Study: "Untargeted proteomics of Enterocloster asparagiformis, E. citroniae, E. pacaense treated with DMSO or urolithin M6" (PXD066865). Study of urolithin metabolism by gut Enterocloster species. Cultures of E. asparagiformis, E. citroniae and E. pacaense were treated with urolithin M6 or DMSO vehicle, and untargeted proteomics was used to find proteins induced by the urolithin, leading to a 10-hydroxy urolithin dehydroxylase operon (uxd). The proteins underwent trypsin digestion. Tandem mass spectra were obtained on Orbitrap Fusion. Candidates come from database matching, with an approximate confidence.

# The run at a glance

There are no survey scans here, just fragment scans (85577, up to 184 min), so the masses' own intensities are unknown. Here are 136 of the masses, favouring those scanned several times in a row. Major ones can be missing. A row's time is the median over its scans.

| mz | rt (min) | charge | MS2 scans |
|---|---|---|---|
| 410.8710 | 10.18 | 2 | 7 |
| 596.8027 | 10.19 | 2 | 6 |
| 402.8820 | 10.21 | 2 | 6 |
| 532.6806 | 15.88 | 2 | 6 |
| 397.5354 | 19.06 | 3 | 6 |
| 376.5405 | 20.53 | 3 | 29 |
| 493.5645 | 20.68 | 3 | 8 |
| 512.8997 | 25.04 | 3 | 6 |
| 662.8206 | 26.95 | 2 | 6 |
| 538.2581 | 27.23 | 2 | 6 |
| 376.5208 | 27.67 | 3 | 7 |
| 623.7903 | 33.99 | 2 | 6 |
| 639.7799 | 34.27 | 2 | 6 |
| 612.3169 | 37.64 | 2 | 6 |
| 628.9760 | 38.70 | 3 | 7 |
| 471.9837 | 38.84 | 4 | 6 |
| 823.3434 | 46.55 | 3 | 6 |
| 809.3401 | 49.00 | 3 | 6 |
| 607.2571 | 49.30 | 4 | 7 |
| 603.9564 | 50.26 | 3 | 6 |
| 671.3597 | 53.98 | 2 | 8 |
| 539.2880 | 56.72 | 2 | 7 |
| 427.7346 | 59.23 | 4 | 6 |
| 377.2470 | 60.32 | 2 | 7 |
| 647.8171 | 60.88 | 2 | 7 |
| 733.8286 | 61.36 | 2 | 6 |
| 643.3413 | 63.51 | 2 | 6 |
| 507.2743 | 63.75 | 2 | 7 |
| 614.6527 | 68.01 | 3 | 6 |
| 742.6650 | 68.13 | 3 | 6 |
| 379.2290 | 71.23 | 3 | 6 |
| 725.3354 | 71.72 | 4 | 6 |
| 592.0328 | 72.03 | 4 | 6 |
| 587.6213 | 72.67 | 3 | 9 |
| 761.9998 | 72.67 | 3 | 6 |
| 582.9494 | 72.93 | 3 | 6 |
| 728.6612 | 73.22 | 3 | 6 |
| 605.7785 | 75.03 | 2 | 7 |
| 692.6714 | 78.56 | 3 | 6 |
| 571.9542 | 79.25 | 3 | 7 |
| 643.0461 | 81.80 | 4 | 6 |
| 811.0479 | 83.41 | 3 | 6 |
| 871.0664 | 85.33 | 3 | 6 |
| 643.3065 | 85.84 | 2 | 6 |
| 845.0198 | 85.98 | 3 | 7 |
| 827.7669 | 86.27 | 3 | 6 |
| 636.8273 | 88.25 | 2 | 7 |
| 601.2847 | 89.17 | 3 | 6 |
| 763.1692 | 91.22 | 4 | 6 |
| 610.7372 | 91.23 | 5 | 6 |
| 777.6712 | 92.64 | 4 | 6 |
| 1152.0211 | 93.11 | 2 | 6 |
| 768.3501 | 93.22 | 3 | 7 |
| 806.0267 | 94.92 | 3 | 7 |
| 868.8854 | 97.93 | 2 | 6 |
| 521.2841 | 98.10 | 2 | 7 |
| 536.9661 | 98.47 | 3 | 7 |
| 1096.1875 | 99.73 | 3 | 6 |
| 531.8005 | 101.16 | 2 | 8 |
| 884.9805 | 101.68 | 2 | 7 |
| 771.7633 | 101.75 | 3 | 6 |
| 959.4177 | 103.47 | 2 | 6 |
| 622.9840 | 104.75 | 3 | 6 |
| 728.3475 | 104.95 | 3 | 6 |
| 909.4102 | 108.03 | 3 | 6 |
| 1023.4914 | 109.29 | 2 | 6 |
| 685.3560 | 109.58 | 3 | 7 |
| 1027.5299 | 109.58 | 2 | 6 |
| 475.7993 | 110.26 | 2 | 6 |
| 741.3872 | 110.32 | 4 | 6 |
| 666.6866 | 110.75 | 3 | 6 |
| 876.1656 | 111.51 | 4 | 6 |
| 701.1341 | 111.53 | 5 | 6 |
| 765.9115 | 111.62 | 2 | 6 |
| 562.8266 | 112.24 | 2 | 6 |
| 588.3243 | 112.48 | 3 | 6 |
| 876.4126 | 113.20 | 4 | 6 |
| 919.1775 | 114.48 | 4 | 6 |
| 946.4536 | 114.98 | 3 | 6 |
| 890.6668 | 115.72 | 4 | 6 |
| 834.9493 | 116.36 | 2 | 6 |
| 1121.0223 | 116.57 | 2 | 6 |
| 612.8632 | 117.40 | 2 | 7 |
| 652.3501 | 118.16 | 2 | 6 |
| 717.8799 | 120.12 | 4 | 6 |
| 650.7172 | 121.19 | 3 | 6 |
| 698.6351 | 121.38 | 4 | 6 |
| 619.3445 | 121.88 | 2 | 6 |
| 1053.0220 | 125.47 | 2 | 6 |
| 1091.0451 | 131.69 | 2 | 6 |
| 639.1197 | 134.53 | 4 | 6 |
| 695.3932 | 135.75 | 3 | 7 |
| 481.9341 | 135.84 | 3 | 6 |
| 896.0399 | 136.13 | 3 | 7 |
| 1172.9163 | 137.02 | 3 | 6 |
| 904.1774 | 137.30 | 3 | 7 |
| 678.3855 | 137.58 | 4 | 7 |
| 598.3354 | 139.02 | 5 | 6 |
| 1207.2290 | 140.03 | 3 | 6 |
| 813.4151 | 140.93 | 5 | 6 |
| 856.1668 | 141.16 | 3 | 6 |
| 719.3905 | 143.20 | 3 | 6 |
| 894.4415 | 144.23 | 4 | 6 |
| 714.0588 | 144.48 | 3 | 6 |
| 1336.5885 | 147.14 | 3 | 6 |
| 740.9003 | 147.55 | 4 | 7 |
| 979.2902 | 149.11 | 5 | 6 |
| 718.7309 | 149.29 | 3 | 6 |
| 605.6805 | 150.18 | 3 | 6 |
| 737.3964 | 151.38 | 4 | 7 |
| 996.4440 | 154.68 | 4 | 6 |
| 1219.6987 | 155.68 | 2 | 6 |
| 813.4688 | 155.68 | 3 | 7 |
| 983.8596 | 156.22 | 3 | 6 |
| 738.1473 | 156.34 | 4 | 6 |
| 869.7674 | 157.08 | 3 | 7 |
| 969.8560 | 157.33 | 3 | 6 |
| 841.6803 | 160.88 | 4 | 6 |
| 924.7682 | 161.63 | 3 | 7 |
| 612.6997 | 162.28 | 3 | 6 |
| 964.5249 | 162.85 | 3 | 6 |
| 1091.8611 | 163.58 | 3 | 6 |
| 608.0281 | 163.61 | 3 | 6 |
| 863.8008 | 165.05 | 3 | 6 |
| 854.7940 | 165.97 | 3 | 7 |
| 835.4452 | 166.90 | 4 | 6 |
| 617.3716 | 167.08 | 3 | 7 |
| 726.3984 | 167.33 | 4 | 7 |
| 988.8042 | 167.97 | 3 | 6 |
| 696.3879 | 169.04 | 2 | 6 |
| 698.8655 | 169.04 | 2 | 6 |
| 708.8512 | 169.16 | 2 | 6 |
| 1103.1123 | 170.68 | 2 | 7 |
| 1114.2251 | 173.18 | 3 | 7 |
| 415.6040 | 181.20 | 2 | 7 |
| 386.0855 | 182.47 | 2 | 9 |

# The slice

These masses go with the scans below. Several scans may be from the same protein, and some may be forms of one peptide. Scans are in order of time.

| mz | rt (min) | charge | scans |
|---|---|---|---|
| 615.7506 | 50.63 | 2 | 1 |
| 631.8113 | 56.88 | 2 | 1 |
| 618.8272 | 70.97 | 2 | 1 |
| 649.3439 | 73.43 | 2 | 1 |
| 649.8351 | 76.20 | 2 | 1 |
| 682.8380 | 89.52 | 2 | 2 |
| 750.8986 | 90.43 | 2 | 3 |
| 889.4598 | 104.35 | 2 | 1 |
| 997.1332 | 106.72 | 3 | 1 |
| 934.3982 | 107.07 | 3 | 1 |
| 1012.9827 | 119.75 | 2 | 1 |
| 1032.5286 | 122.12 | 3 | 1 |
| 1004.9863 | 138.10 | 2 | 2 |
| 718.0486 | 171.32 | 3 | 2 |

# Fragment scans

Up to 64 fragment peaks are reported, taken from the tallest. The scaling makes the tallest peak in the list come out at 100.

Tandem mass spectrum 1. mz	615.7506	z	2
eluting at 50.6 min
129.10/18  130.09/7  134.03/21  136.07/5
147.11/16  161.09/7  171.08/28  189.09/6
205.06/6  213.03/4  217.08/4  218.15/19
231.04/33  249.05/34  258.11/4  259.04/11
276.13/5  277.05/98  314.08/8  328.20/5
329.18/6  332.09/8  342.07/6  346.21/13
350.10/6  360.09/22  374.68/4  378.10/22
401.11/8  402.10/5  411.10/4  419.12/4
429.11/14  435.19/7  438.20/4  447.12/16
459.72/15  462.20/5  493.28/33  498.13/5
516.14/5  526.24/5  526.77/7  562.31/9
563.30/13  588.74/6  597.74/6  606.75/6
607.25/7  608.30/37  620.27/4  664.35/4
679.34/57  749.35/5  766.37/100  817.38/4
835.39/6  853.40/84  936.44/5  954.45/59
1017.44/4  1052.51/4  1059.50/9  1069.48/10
Likeliest peptide: C[+58.0055]DTSSADFQAK - probable, 90%
Peak annotations: y1 (147.11), y2 (218.15), y3 (346.21), y4 (493.28), y5 (608.30), y6 (679.34), y7 (766.37), y8 (853.40), y9 (954.45), y10 (1069.48), b2 (277.05), b3 (378.10), y1-H2O (129.10), y1-NH3 (130.09), y3-H2O (328.20), y3-NH3 (329.18), y7-NH3 (749.35), y7-H2O^2+ (374.68), y8-H2O (835.39), y9-H2O (936.44), y10-H2O^2+ (526.24), b2-H2O (259.04), b3-H2O (360.09), b4-H2O (447.12), a1 (134.03), a2 (249.05), a3 (350.10), int(TS-CO) (161.09), int(TS-H2O) (171.08), int(TS) (189.09), int(DT) (217.08), int(FQ) (276.13), int(ADFQ) (462.20)

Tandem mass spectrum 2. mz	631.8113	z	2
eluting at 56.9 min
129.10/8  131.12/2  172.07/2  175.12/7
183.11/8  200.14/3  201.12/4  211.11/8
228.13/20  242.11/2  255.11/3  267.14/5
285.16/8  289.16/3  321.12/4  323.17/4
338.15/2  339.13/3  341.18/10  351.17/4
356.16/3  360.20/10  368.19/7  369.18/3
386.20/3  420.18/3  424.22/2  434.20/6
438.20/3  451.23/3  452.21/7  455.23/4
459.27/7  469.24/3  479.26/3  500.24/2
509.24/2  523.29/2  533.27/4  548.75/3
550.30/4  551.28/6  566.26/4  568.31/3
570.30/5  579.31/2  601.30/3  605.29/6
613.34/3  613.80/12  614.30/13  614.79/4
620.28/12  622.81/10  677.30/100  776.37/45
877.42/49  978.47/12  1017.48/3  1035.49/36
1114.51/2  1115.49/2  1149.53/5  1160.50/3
Likeliest peptide: LNGTTVGC[+58.0055]VANR - probable, 90%
Peak annotations: y1 (175.12), y2 (289.16), y3 (360.20), y4 (459.27), y5 (620.28), y6 (677.30), y7 (776.37), y8 (877.42), y9 (978.47), y10 (1035.49), y11 (1149.53), b2 (228.13), b3 (285.16), b4 (386.20), y10-H2O (1017.48), y10-H2O^2+ (509.24), y11-H2O^2+ (566.26), b2-NH3 (211.11), b3-H2O (267.14), b4-H2O (368.19), b5-H2O (469.24), b6-H2O (568.31), a2 (200.14), prec-H2O^2+ (622.81), int(NG) (172.07), int(TV-H2O) (183.11), int(TV) (201.12)

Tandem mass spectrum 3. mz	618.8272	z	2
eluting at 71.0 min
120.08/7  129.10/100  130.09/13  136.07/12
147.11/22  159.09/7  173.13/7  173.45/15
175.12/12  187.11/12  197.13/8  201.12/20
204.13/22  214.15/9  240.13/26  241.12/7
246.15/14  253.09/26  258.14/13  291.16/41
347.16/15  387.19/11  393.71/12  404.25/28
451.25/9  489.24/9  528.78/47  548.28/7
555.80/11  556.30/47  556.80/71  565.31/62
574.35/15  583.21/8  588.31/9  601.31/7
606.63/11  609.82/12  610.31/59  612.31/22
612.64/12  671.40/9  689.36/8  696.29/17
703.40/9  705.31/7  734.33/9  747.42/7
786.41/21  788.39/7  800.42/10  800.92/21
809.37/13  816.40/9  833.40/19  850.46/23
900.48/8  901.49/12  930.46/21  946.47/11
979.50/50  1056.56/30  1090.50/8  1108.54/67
Likeliest peptide: KEEFEAVLSGK - secure, 99%
Peak annotations: y1 (147.11), y2 (204.13), y3 (291.16), y4 (404.25), y6 (574.35), y7 (703.40), y8 (850.46), y9 (979.50), y10 (1108.54), b2 (258.14), b3 (387.19), b6 (734.33), b7 (833.40), b8 (946.47), y1-H2O (129.10), y1-NH3 (130.09), y2-NH3 (187.11), b2-H2O (240.13), b2-NH3 (241.12), prec-H2O^2+ (609.82), prec-NH3^2+ (610.31), Imm-F (120.08)

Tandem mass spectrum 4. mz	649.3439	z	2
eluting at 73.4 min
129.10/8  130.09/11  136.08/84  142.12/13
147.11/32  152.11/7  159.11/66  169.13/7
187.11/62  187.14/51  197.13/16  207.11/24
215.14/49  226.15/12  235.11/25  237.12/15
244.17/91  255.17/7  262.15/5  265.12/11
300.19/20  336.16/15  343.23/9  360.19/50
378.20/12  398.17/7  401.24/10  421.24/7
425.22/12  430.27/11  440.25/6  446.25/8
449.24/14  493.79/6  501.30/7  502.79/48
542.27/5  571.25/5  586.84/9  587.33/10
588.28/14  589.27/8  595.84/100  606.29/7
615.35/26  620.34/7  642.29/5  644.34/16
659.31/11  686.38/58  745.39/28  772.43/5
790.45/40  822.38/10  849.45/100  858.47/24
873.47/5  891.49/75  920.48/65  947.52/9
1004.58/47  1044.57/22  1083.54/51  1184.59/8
Likeliest peptide: LTYAYANASVPK - secure, 99%
Peak annotations: y1 (147.11), y2 (244.17), y3 (343.23), y4 (430.27), y5 (501.30), y6 (615.35), y7 (686.38), y8 (849.45), y8^2+ (425.22), y9 (920.48), y10 (1083.54), y10^2+ (542.27), y11 (1184.59), b2 (215.14), b3 (378.20), b4 (449.24), y1-H2O (129.10), y1-NH3 (130.09), y2-H2O (226.15), b2-H2O (197.13), b3-H2O (360.19), a2 (187.14), a4 (421.24), int(SV-CO) (159.11), int(SV) (187.11), int(YA-CO) (207.11), int(YA) (235.11), int(TY-CO) (237.12), int(TY) (265.12), int(TYA) (336.16), int(YAY) (398.17), Imm-Y (136.08)

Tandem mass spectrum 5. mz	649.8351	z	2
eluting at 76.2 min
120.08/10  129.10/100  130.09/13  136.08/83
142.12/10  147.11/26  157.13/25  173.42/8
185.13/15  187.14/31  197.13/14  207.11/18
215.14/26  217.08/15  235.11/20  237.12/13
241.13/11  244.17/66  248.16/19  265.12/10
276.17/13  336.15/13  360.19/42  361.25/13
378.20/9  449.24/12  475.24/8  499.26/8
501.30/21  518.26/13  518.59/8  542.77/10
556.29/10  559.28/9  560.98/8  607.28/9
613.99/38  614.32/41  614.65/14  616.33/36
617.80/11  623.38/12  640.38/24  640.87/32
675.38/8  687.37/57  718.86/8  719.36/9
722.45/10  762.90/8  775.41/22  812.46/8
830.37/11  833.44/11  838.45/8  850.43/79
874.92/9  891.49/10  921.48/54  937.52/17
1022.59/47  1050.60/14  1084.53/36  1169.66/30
Relative to scan 4, this peptide measures about 0.98 Da heavier. The peaks in common include scan 4's b2, b3, b4, y1, y2 and y5. Moved by the same mass, divided by the ion's charge: scan 4's y6 to 616.33, y7 to 687.37, y8 to 850.43, y10 to 1084.53, y10^2+ to 542.77.
Likeliest peptide: LTYAYAN(deam)ASVPK - secure, 99%
Peak annotations: y1 (147.11), y2 (244.17), y5 (501.30), y6 (616.33), y7 (687.37), y8 (850.43), y10 (1084.53), y10^2+ (542.77), b2 (215.14), b3 (378.20), b4 (449.24), y1-H2O (129.10), y1-NH3 (130.09), b2-H2O (197.13), b3-H2O (360.19), a2 (187.14), int(YA-CO) (207.11), int(YA) (235.11), int(TY-CO) (237.12), int(TY) (265.12), int(TYA) (336.15), Imm-Y (136.08)

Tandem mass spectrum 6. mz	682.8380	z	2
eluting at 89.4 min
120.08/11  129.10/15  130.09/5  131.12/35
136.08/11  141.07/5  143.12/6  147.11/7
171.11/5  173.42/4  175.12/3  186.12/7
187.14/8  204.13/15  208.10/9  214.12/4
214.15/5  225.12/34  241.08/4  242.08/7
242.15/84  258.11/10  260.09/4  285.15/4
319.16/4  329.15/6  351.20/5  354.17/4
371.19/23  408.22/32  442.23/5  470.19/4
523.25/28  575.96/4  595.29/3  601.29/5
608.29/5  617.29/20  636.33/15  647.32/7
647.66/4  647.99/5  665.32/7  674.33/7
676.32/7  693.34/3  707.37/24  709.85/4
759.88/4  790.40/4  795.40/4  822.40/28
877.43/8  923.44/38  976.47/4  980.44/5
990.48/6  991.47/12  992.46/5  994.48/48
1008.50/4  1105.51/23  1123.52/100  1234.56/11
Likeliest peptide: LQEATDALDGFGK - secure, 99%
Peak annotations: y1 (147.11), y2 (204.13), y3 (351.20), y4 (408.22), y5 (523.25), y6 (636.33), y7 (707.37), y8 (822.40), y9 (923.44), y10 (994.48), y11 (1123.52), b2 (242.15), b3 (371.19), b4 (442.23), y1-H2O (129.10), y1-NH3 (130.09), y2-H2O (186.12), y10-H2O (976.47), y11-H2O (1105.51), y12-NH3 (1234.56), y12-H2O^2+ (617.29), b2-NH3 (225.12), b3-NH3 (354.17), a2 (214.15), prec-NH3^2+ (674.33), int(QE) (258.11), int(QEA) (329.15), Imm-F (120.08)

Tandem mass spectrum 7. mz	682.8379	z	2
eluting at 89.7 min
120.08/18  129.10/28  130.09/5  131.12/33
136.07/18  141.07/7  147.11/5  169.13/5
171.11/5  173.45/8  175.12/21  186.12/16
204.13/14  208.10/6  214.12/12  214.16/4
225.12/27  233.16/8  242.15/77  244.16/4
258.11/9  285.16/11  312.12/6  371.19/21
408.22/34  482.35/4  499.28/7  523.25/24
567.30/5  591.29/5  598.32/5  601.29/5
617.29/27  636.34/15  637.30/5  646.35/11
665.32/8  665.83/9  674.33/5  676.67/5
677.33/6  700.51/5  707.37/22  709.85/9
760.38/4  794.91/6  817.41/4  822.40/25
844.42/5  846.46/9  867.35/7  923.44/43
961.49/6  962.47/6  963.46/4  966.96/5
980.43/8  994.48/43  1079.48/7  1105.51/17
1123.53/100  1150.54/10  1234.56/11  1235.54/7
The same precursor as scan 6 and at about the same time. The peaks in common include scan 6's y4, y5, y6, y7, y8, y9, y10 and y11.
Likeliest peptide: LQEATDALDGFGK - secure, 99%
Peak annotations: y1 (147.11), y2 (204.13), y4 (408.22), y5 (523.25), y6 (636.34), y7 (707.37), y8 (822.40), y9 (923.44), y10 (994.48), y11 (1123.53), b2 (242.15), b3 (371.19), y1-H2O (129.10), y1-NH3 (130.09), y2-H2O (186.12), y11-H2O (1105.51), y12-NH3 (1234.56), y12-H2O^2+ (617.29), b2-NH3 (225.12), a2 (214.16), int(QE) (258.11), Imm-F (120.08)

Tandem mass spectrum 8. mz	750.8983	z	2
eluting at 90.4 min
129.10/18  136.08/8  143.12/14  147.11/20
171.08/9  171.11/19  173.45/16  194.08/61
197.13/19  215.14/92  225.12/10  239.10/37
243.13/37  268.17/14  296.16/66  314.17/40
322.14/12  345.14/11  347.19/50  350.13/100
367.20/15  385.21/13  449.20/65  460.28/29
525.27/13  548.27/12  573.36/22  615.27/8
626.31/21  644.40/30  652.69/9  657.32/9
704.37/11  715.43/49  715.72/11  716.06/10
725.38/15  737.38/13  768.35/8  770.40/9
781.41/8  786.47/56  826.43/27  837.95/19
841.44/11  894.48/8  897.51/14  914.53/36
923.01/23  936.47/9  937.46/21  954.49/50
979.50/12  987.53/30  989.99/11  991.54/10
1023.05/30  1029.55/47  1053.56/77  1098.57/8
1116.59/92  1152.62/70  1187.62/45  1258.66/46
Likeliest peptide: EIAASDQAAALIAEK - secure, 99%
Peak annotations: y1 (147.11), y3 (347.19), y4 (460.28), y5 (573.36), y6 (644.40), y7 (715.43), y8 (786.47), y9 (914.53), y10 (1029.55), y11 (1116.59), y12 (1187.62), y13 (1258.66), b2 (243.13), b3 (314.17), b4 (385.21), y1-H2O (129.10), y9-NH3 (897.51), y11-H2O (1098.57), b2-H2O (225.12), b3-H2O (296.16), b4-H2O (367.20), b8-H2O (768.35), a2 (215.14), int(AASD) (345.14)

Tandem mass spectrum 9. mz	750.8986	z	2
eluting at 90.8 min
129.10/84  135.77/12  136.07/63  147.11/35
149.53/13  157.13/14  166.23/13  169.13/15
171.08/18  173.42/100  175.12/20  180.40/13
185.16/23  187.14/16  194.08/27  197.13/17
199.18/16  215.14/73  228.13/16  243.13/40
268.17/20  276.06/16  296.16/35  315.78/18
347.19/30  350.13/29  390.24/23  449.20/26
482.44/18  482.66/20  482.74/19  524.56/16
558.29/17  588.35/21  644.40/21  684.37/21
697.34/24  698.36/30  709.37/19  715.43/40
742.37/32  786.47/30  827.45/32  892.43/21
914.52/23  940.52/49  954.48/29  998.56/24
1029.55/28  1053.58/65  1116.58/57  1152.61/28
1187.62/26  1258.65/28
The same precursor as scan 8 and at about the same time. Shared peaks include that scan's y6, y7, y8, y9, y10, y11, y12 and y13.
Likeliest peptide: EIAASDQAAALIAEK - secure, 99%
Peak annotations: y1 (147.11), y3 (347.19), y6 (644.40), y7 (715.43), y8 (786.47), y9 (914.52), y10 (1029.55), y11 (1116.58), y12 (1187.62), y13 (1258.65), b2 (243.13), y1-H2O (129.10), b3-H2O (296.16), a2 (215.14), prec-NH3^2+ (742.37)

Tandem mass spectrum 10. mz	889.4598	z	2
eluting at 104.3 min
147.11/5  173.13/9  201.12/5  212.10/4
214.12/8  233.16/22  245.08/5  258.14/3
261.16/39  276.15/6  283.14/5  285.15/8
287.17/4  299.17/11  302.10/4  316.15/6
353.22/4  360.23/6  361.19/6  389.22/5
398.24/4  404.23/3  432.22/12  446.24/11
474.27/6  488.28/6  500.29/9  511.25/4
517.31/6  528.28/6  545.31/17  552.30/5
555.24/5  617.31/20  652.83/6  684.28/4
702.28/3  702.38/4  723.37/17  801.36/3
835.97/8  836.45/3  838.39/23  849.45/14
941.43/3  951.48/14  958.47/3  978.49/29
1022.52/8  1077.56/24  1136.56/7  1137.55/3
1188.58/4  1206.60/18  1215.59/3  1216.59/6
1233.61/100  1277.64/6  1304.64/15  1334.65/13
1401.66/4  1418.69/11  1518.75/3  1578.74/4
Likeliest peptide: LFVNAPNAIDGNYIEK - secure, 99%
Peak annotations: y1 (147.11), y2 (276.15), y4 (552.30), y6 (723.37), y7 (838.39), y8 (951.48), y9 (1022.52), y10 (1136.56), y11 (1233.61), y11^2+ (617.31), y12 (1304.64), y12^2+ (652.83), y13 (1418.69), b2 (261.16), b3 (360.23), b4 (474.27), b5 (545.31), y2-H2O (258.14), y11-H2O (1215.59), y11-NH3 (1216.59), y13-NH3 (1401.66), b5-NH3 (528.28), a2 (233.16), a5 (517.31), int(PN) (212.10), int(VN) (214.12), int(NAP) (283.14), int(VNA) (285.15), int(NAI) (299.17), int(FVN) (361.19), int(FVNA) (432.22), int(PNAID) (511.25)
Likely also present: SLDEGAEVEFDVVNGAK, charge 2, m/z 889.92; its peaks: b2 (201.12), b3 (316.15), y5 (488.28), b8 (801.36), y8 (849.45), y9 (978.49), y10 (1077.56), y11 (1206.60), y12 (1277.64), y13 (1334.65), y15 (1578.74)

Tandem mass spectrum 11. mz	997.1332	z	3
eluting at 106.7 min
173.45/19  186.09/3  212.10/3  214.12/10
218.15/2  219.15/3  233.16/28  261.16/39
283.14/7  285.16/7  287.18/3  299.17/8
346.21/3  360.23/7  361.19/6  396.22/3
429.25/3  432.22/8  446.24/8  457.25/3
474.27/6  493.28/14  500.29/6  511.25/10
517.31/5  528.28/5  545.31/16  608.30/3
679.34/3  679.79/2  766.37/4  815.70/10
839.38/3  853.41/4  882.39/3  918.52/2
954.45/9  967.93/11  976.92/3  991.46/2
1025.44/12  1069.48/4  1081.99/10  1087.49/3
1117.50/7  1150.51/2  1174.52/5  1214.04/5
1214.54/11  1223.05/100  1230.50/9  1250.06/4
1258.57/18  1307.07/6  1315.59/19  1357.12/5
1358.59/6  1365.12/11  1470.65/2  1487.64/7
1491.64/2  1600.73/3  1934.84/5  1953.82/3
Relative to scan 1, the neutral mass is about 1758.89 Da heavier. Recurring here: scan 1's y3, y4, y5, y6, y7, y8, y9 and y10.
Likeliest peptide: LFVNAPNAIDGNYIEKC[+58.0055]DTSSADFQAK - probable, 90%
Peak annotations: y2 (218.15), y3 (346.21), y4 (493.28), y5 (608.30), y6 (679.34), y7 (766.37), y8 (853.41), y9 (954.45), y10 (1069.48), y11 (1230.50), y12 (1358.59), y12^2+ (679.79), y13 (1487.64), y14 (1600.73), y15^2+ (882.39), y17 (1934.84), y17^2+ (967.93), y18^2+ (1025.44), y19^2+ (1081.99), y20^2+ (1117.50), y21^2+ (1174.52), y22^2+ (1223.05), y23^2+ (1258.57), y24^2+ (1315.59), y25^2+ (1365.12), b2 (261.16), b3 (360.23), b4 (474.27), b5 (545.31), y22-H2O^2+ (1214.04), y22-NH3^2+ (1214.54), y23-NH3^2+ (1250.06), y24-NH3^2+ (1307.07), b4-NH3 (457.25), b5-NH3 (528.28), a2 (233.16), a5 (517.31), prec-NH3^3+ (991.46), int(NA) (186.09), int(PN) (212.10), int(VN) (214.12), int(NAP) (283.14), int(VNA) (285.16), int(NAI) (299.17), int(FVN) (361.19), int(PNAI) (396.22), int(FVNA) (432.22), int(PNAID) (511.25)

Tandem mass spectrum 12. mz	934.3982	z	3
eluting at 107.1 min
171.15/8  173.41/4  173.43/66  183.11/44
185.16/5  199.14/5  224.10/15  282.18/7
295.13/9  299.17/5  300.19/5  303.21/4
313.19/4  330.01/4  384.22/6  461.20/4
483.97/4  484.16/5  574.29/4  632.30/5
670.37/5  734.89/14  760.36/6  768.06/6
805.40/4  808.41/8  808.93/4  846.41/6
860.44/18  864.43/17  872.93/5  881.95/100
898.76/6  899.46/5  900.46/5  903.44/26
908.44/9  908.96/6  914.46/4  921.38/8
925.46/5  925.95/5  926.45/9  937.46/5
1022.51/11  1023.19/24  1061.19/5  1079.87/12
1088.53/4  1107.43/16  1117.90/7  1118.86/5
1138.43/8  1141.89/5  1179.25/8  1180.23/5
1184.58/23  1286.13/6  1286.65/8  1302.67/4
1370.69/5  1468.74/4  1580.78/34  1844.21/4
Likeliest peptide: LVSILPSNNEDDM[+15.9949]SYGEC[+58.0055]QDDLNR - favoured, 75%
Peak annotations: y5 (632.30), y6 (760.36), y7 (921.38), y7^2+ (461.20), y9 (1107.43), y19^2+ (1138.43), b3 (300.19), b3-H2O (282.18), a2 (185.16)

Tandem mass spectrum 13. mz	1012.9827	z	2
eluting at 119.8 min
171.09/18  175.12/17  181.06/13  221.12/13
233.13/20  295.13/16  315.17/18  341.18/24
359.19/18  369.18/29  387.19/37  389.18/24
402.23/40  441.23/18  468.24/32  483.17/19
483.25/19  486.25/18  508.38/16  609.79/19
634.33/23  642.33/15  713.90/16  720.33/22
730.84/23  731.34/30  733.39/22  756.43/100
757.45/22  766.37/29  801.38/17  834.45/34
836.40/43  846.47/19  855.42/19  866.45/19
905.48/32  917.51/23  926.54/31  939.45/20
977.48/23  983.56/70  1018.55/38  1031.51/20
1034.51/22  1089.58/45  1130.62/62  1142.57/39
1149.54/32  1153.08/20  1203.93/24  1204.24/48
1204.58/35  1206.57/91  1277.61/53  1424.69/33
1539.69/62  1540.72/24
Likeliest peptide: ESGLVDFAGDEASIM(ox)AQIR - secure, 99%
Peak annotations: y1 (175.12), y5 (634.33), y7 (834.45), y8 (905.48), y9 (1034.51), y10 (1149.54), y11 (1206.57), y12 (1277.61), y13 (1424.69), y14 (1539.69), b4 (387.19), b5 (486.25), y18-H2O^2+ (939.45), b4-H2O (369.18), b5-H2O (468.24), b8-H2O (801.38), a4 (359.19)

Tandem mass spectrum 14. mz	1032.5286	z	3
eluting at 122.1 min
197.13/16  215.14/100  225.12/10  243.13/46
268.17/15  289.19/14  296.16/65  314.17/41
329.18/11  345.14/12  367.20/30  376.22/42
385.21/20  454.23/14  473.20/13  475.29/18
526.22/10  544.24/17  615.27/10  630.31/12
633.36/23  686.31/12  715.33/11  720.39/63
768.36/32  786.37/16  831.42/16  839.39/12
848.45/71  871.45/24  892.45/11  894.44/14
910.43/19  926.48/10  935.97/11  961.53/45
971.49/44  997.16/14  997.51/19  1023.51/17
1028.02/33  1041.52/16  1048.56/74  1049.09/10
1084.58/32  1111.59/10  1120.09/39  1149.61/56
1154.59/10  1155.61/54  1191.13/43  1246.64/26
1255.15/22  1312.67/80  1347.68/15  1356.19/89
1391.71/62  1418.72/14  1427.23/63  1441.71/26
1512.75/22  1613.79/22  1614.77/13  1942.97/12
Against scan 8, the neutral mass is about 1594.78 Da heavier. Recurring here: scan 8's b2, b3 and b4.
Likeliest peptide: EIAASDQAAALIAEKTAEYTSLQSSAVSAAK - secure, 99%
Peak annotations: y3 (289.19), y4 (376.22), y5 (475.29), y7 (633.36), y8 (720.39), y9 (848.45), y10 (961.53), y11 (1048.56), y12 (1149.61), y13 (1312.67), y14 (1441.71), y15 (1512.75), y16 (1613.79), y17^2+ (871.45), y18^2+ (935.97), y19^2+ (971.49), y20^2+ (1028.02), y21^2+ (1084.58), y22^2+ (1120.09), y23^2+ (1155.61), y24^2+ (1191.13), y25^2+ (1255.15), y27^2+ (1356.19), y28^2+ (1391.71), y29^2+ (1427.23), b2 (243.13), b3 (314.17), b4 (385.21), b7 (715.33), b8 (786.37), b11 (1041.52), b12 (1154.59), b18^2+ (892.45), y9-NH3 (831.42), y22-NH3^2+ (1111.59), y25-NH3^2+ (1246.64), y27-NH3^2+ (1347.68), y29-NH3^2+ (1418.72), b2-H2O (225.12), b3-H2O (296.16), b4-H2O (367.20), b5-H2O (454.23), b8-H2O (768.36), b9-H2O (839.39), b10-H2O (910.43), b11-H2O (1023.51), a2 (215.14), int(AEK) (329.18), int(AASD) (345.14)

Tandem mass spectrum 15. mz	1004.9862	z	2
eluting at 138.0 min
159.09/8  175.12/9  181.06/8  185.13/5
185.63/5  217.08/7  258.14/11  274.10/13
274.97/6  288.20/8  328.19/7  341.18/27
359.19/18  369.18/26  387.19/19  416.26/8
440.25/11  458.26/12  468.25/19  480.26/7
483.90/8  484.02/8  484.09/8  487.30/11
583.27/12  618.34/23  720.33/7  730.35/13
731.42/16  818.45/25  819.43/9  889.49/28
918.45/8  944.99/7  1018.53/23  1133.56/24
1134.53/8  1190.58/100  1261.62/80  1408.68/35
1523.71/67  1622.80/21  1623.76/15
Compared with scan 13, the neutral mass is about 15.99 Da lighter. The peaks in common include scan 13's b4 and y1. Shifted by that mass: that scan's y5 to 618.34, y7 to 818.45, y8 to 889.49, y9 to 1018.53, y10 to 1133.56.
Likeliest peptide: ESGLVDFAGDEASIMAQIR - secure, 99%
Peak annotations: y1 (175.12), y2 (288.20), y3 (416.26), y4 (487.30), y5 (618.34), y6 (731.42), y7 (818.45), y8 (889.49), y9 (1018.53), y10 (1133.56), y11 (1190.58), y12 (1261.62), y13 (1408.68), y14 (1523.71), b2 (217.08), b3 (274.10), b4 (387.19), b4-H2O (369.18), b5-H2O (468.25), b6-H2O (583.27), a4 (359.19), int(SGL) (258.14)

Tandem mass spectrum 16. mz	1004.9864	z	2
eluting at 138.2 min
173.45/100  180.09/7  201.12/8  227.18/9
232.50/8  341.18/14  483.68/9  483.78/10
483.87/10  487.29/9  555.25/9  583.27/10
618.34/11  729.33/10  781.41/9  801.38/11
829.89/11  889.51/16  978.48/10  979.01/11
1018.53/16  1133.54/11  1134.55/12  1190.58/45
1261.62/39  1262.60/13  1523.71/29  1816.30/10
The same precursor as scan 15 and at about the same time. Shared peaks include scan 15's y4, y5, y8, y9, y10, y11, y12 and y14.
Likeliest peptide: ESGLVDFAGDEASIMAQIR - probable, 90%
Peak annotations: y4 (487.29), y5 (618.34), y8 (889.51), y9 (1018.53), y10 (1133.54), y11 (1190.58), y12 (1261.62), y14 (1523.71), b6-H2O (583.27), b8-H2O (801.38), int(SI) (201.12), y10 M+1 (1134.55)

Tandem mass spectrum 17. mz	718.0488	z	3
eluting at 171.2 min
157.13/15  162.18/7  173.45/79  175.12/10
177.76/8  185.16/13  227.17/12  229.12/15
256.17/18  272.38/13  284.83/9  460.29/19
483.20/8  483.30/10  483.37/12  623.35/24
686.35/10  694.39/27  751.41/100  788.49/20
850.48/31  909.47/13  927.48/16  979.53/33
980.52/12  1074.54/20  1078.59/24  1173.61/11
Likeliest peptide: IAALLDENSFVEVGAYITAR - secure, 99%
Peak annotations: y1 (175.12), y4 (460.29), y5 (623.35), y6 (694.39), y7 (751.41), y8 (850.48), y9 (979.53), y10 (1078.59), b3 (256.17), b9 (927.48), b10 (1074.54), b11 (1173.61), b9-H2O (909.47), a2 (157.13), int(LL) (227.17), int(LD) (229.12)

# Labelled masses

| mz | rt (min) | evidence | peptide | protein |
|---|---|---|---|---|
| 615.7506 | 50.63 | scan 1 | C[+58.0055]DTSSADFQAK | Acetyl-CoA carboxylase carboxyltransferase component (A0A3E2VK74) |
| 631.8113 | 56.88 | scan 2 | LNGTTVGC[+58.0055]VANR | Acetyl-CoA carboxylase carboxyltransferase component (A0A3E2VK74) |
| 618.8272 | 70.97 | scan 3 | KEEFEAVLSGK | Acetyl-CoA carboxylase carboxyltransferase component (A0A3E2VK74) |
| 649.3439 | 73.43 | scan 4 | LTYAYANASVPK | Acetyl-CoA carboxylase carboxyltransferase component (A0A3E2VK74) |
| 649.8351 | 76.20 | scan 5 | LTYAYAN(deam)ASVPK | Acetyl-CoA carboxylase carboxyltransferase component (A0A3E2VK74) |
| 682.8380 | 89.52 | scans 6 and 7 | LQEATDALDGFGK | Acetyl-CoA carboxylase carboxyltransferase component (A0A3E2VK74) |
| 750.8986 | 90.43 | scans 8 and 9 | EIAASDQAAALIAEK | Acetyl-CoA carboxylase carboxyltransferase component (A0A3E2VK74) |
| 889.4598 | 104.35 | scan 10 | LFVNAPNAIDGNYIEK | Acetyl-CoA carboxylase carboxyltransferase component (A0A3E2VK74) |
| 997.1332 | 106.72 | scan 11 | LFVNAPNAIDGNYIEKC[+58.0055]DTSSADFQAK | Acetyl-CoA carboxylase carboxyltransferase component (A0A3E2VK74) |
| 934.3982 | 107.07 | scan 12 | LVSILPSNNEDDM[+15.9949]SYGEC[+58.0055]QDDLNR (uncertain) | Acetyl-CoA carboxylase carboxyltransferase component (A0A3E2VK74), if the peptide is right |
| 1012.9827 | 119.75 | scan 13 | ESGLVDFAGDEASIM(ox)AQIR | Acetyl-CoA carboxylase carboxyltransferase component (A0A3E2VK74) |
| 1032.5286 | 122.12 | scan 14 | EIAASDQAAALIAEKTAEYTSLQSSAVSAAK | Acetyl-CoA carboxylase carboxyltransferase component (A0A3E2VK74) |
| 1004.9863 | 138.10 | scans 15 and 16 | ESGLVDFAGDEASIMAQIR | Acetyl-CoA carboxylase carboxyltransferase component (A0A3E2VK74) |
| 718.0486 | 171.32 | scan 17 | IAALLDENSFVEVGAYITAR | Acetyl-CoA carboxylase carboxyltransferase component (A0A3E2VK74) |

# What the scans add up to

- Scans 1, 2, 3, 4, 5, 6, 7, 8, 9, 10, 11, 13, 14, 15, 16 and 17: 11 peptides of Acetyl-CoA carboxylase carboxyltransferase component (ABID13_002804, A0A3E2VK74, Enterocloster citroniae). These scans cover residues 13-32, 107-119, 164-209, 277-288, 298-308, 353-364 and 414-444 of its 483 residues. Scan 12 may belong here too.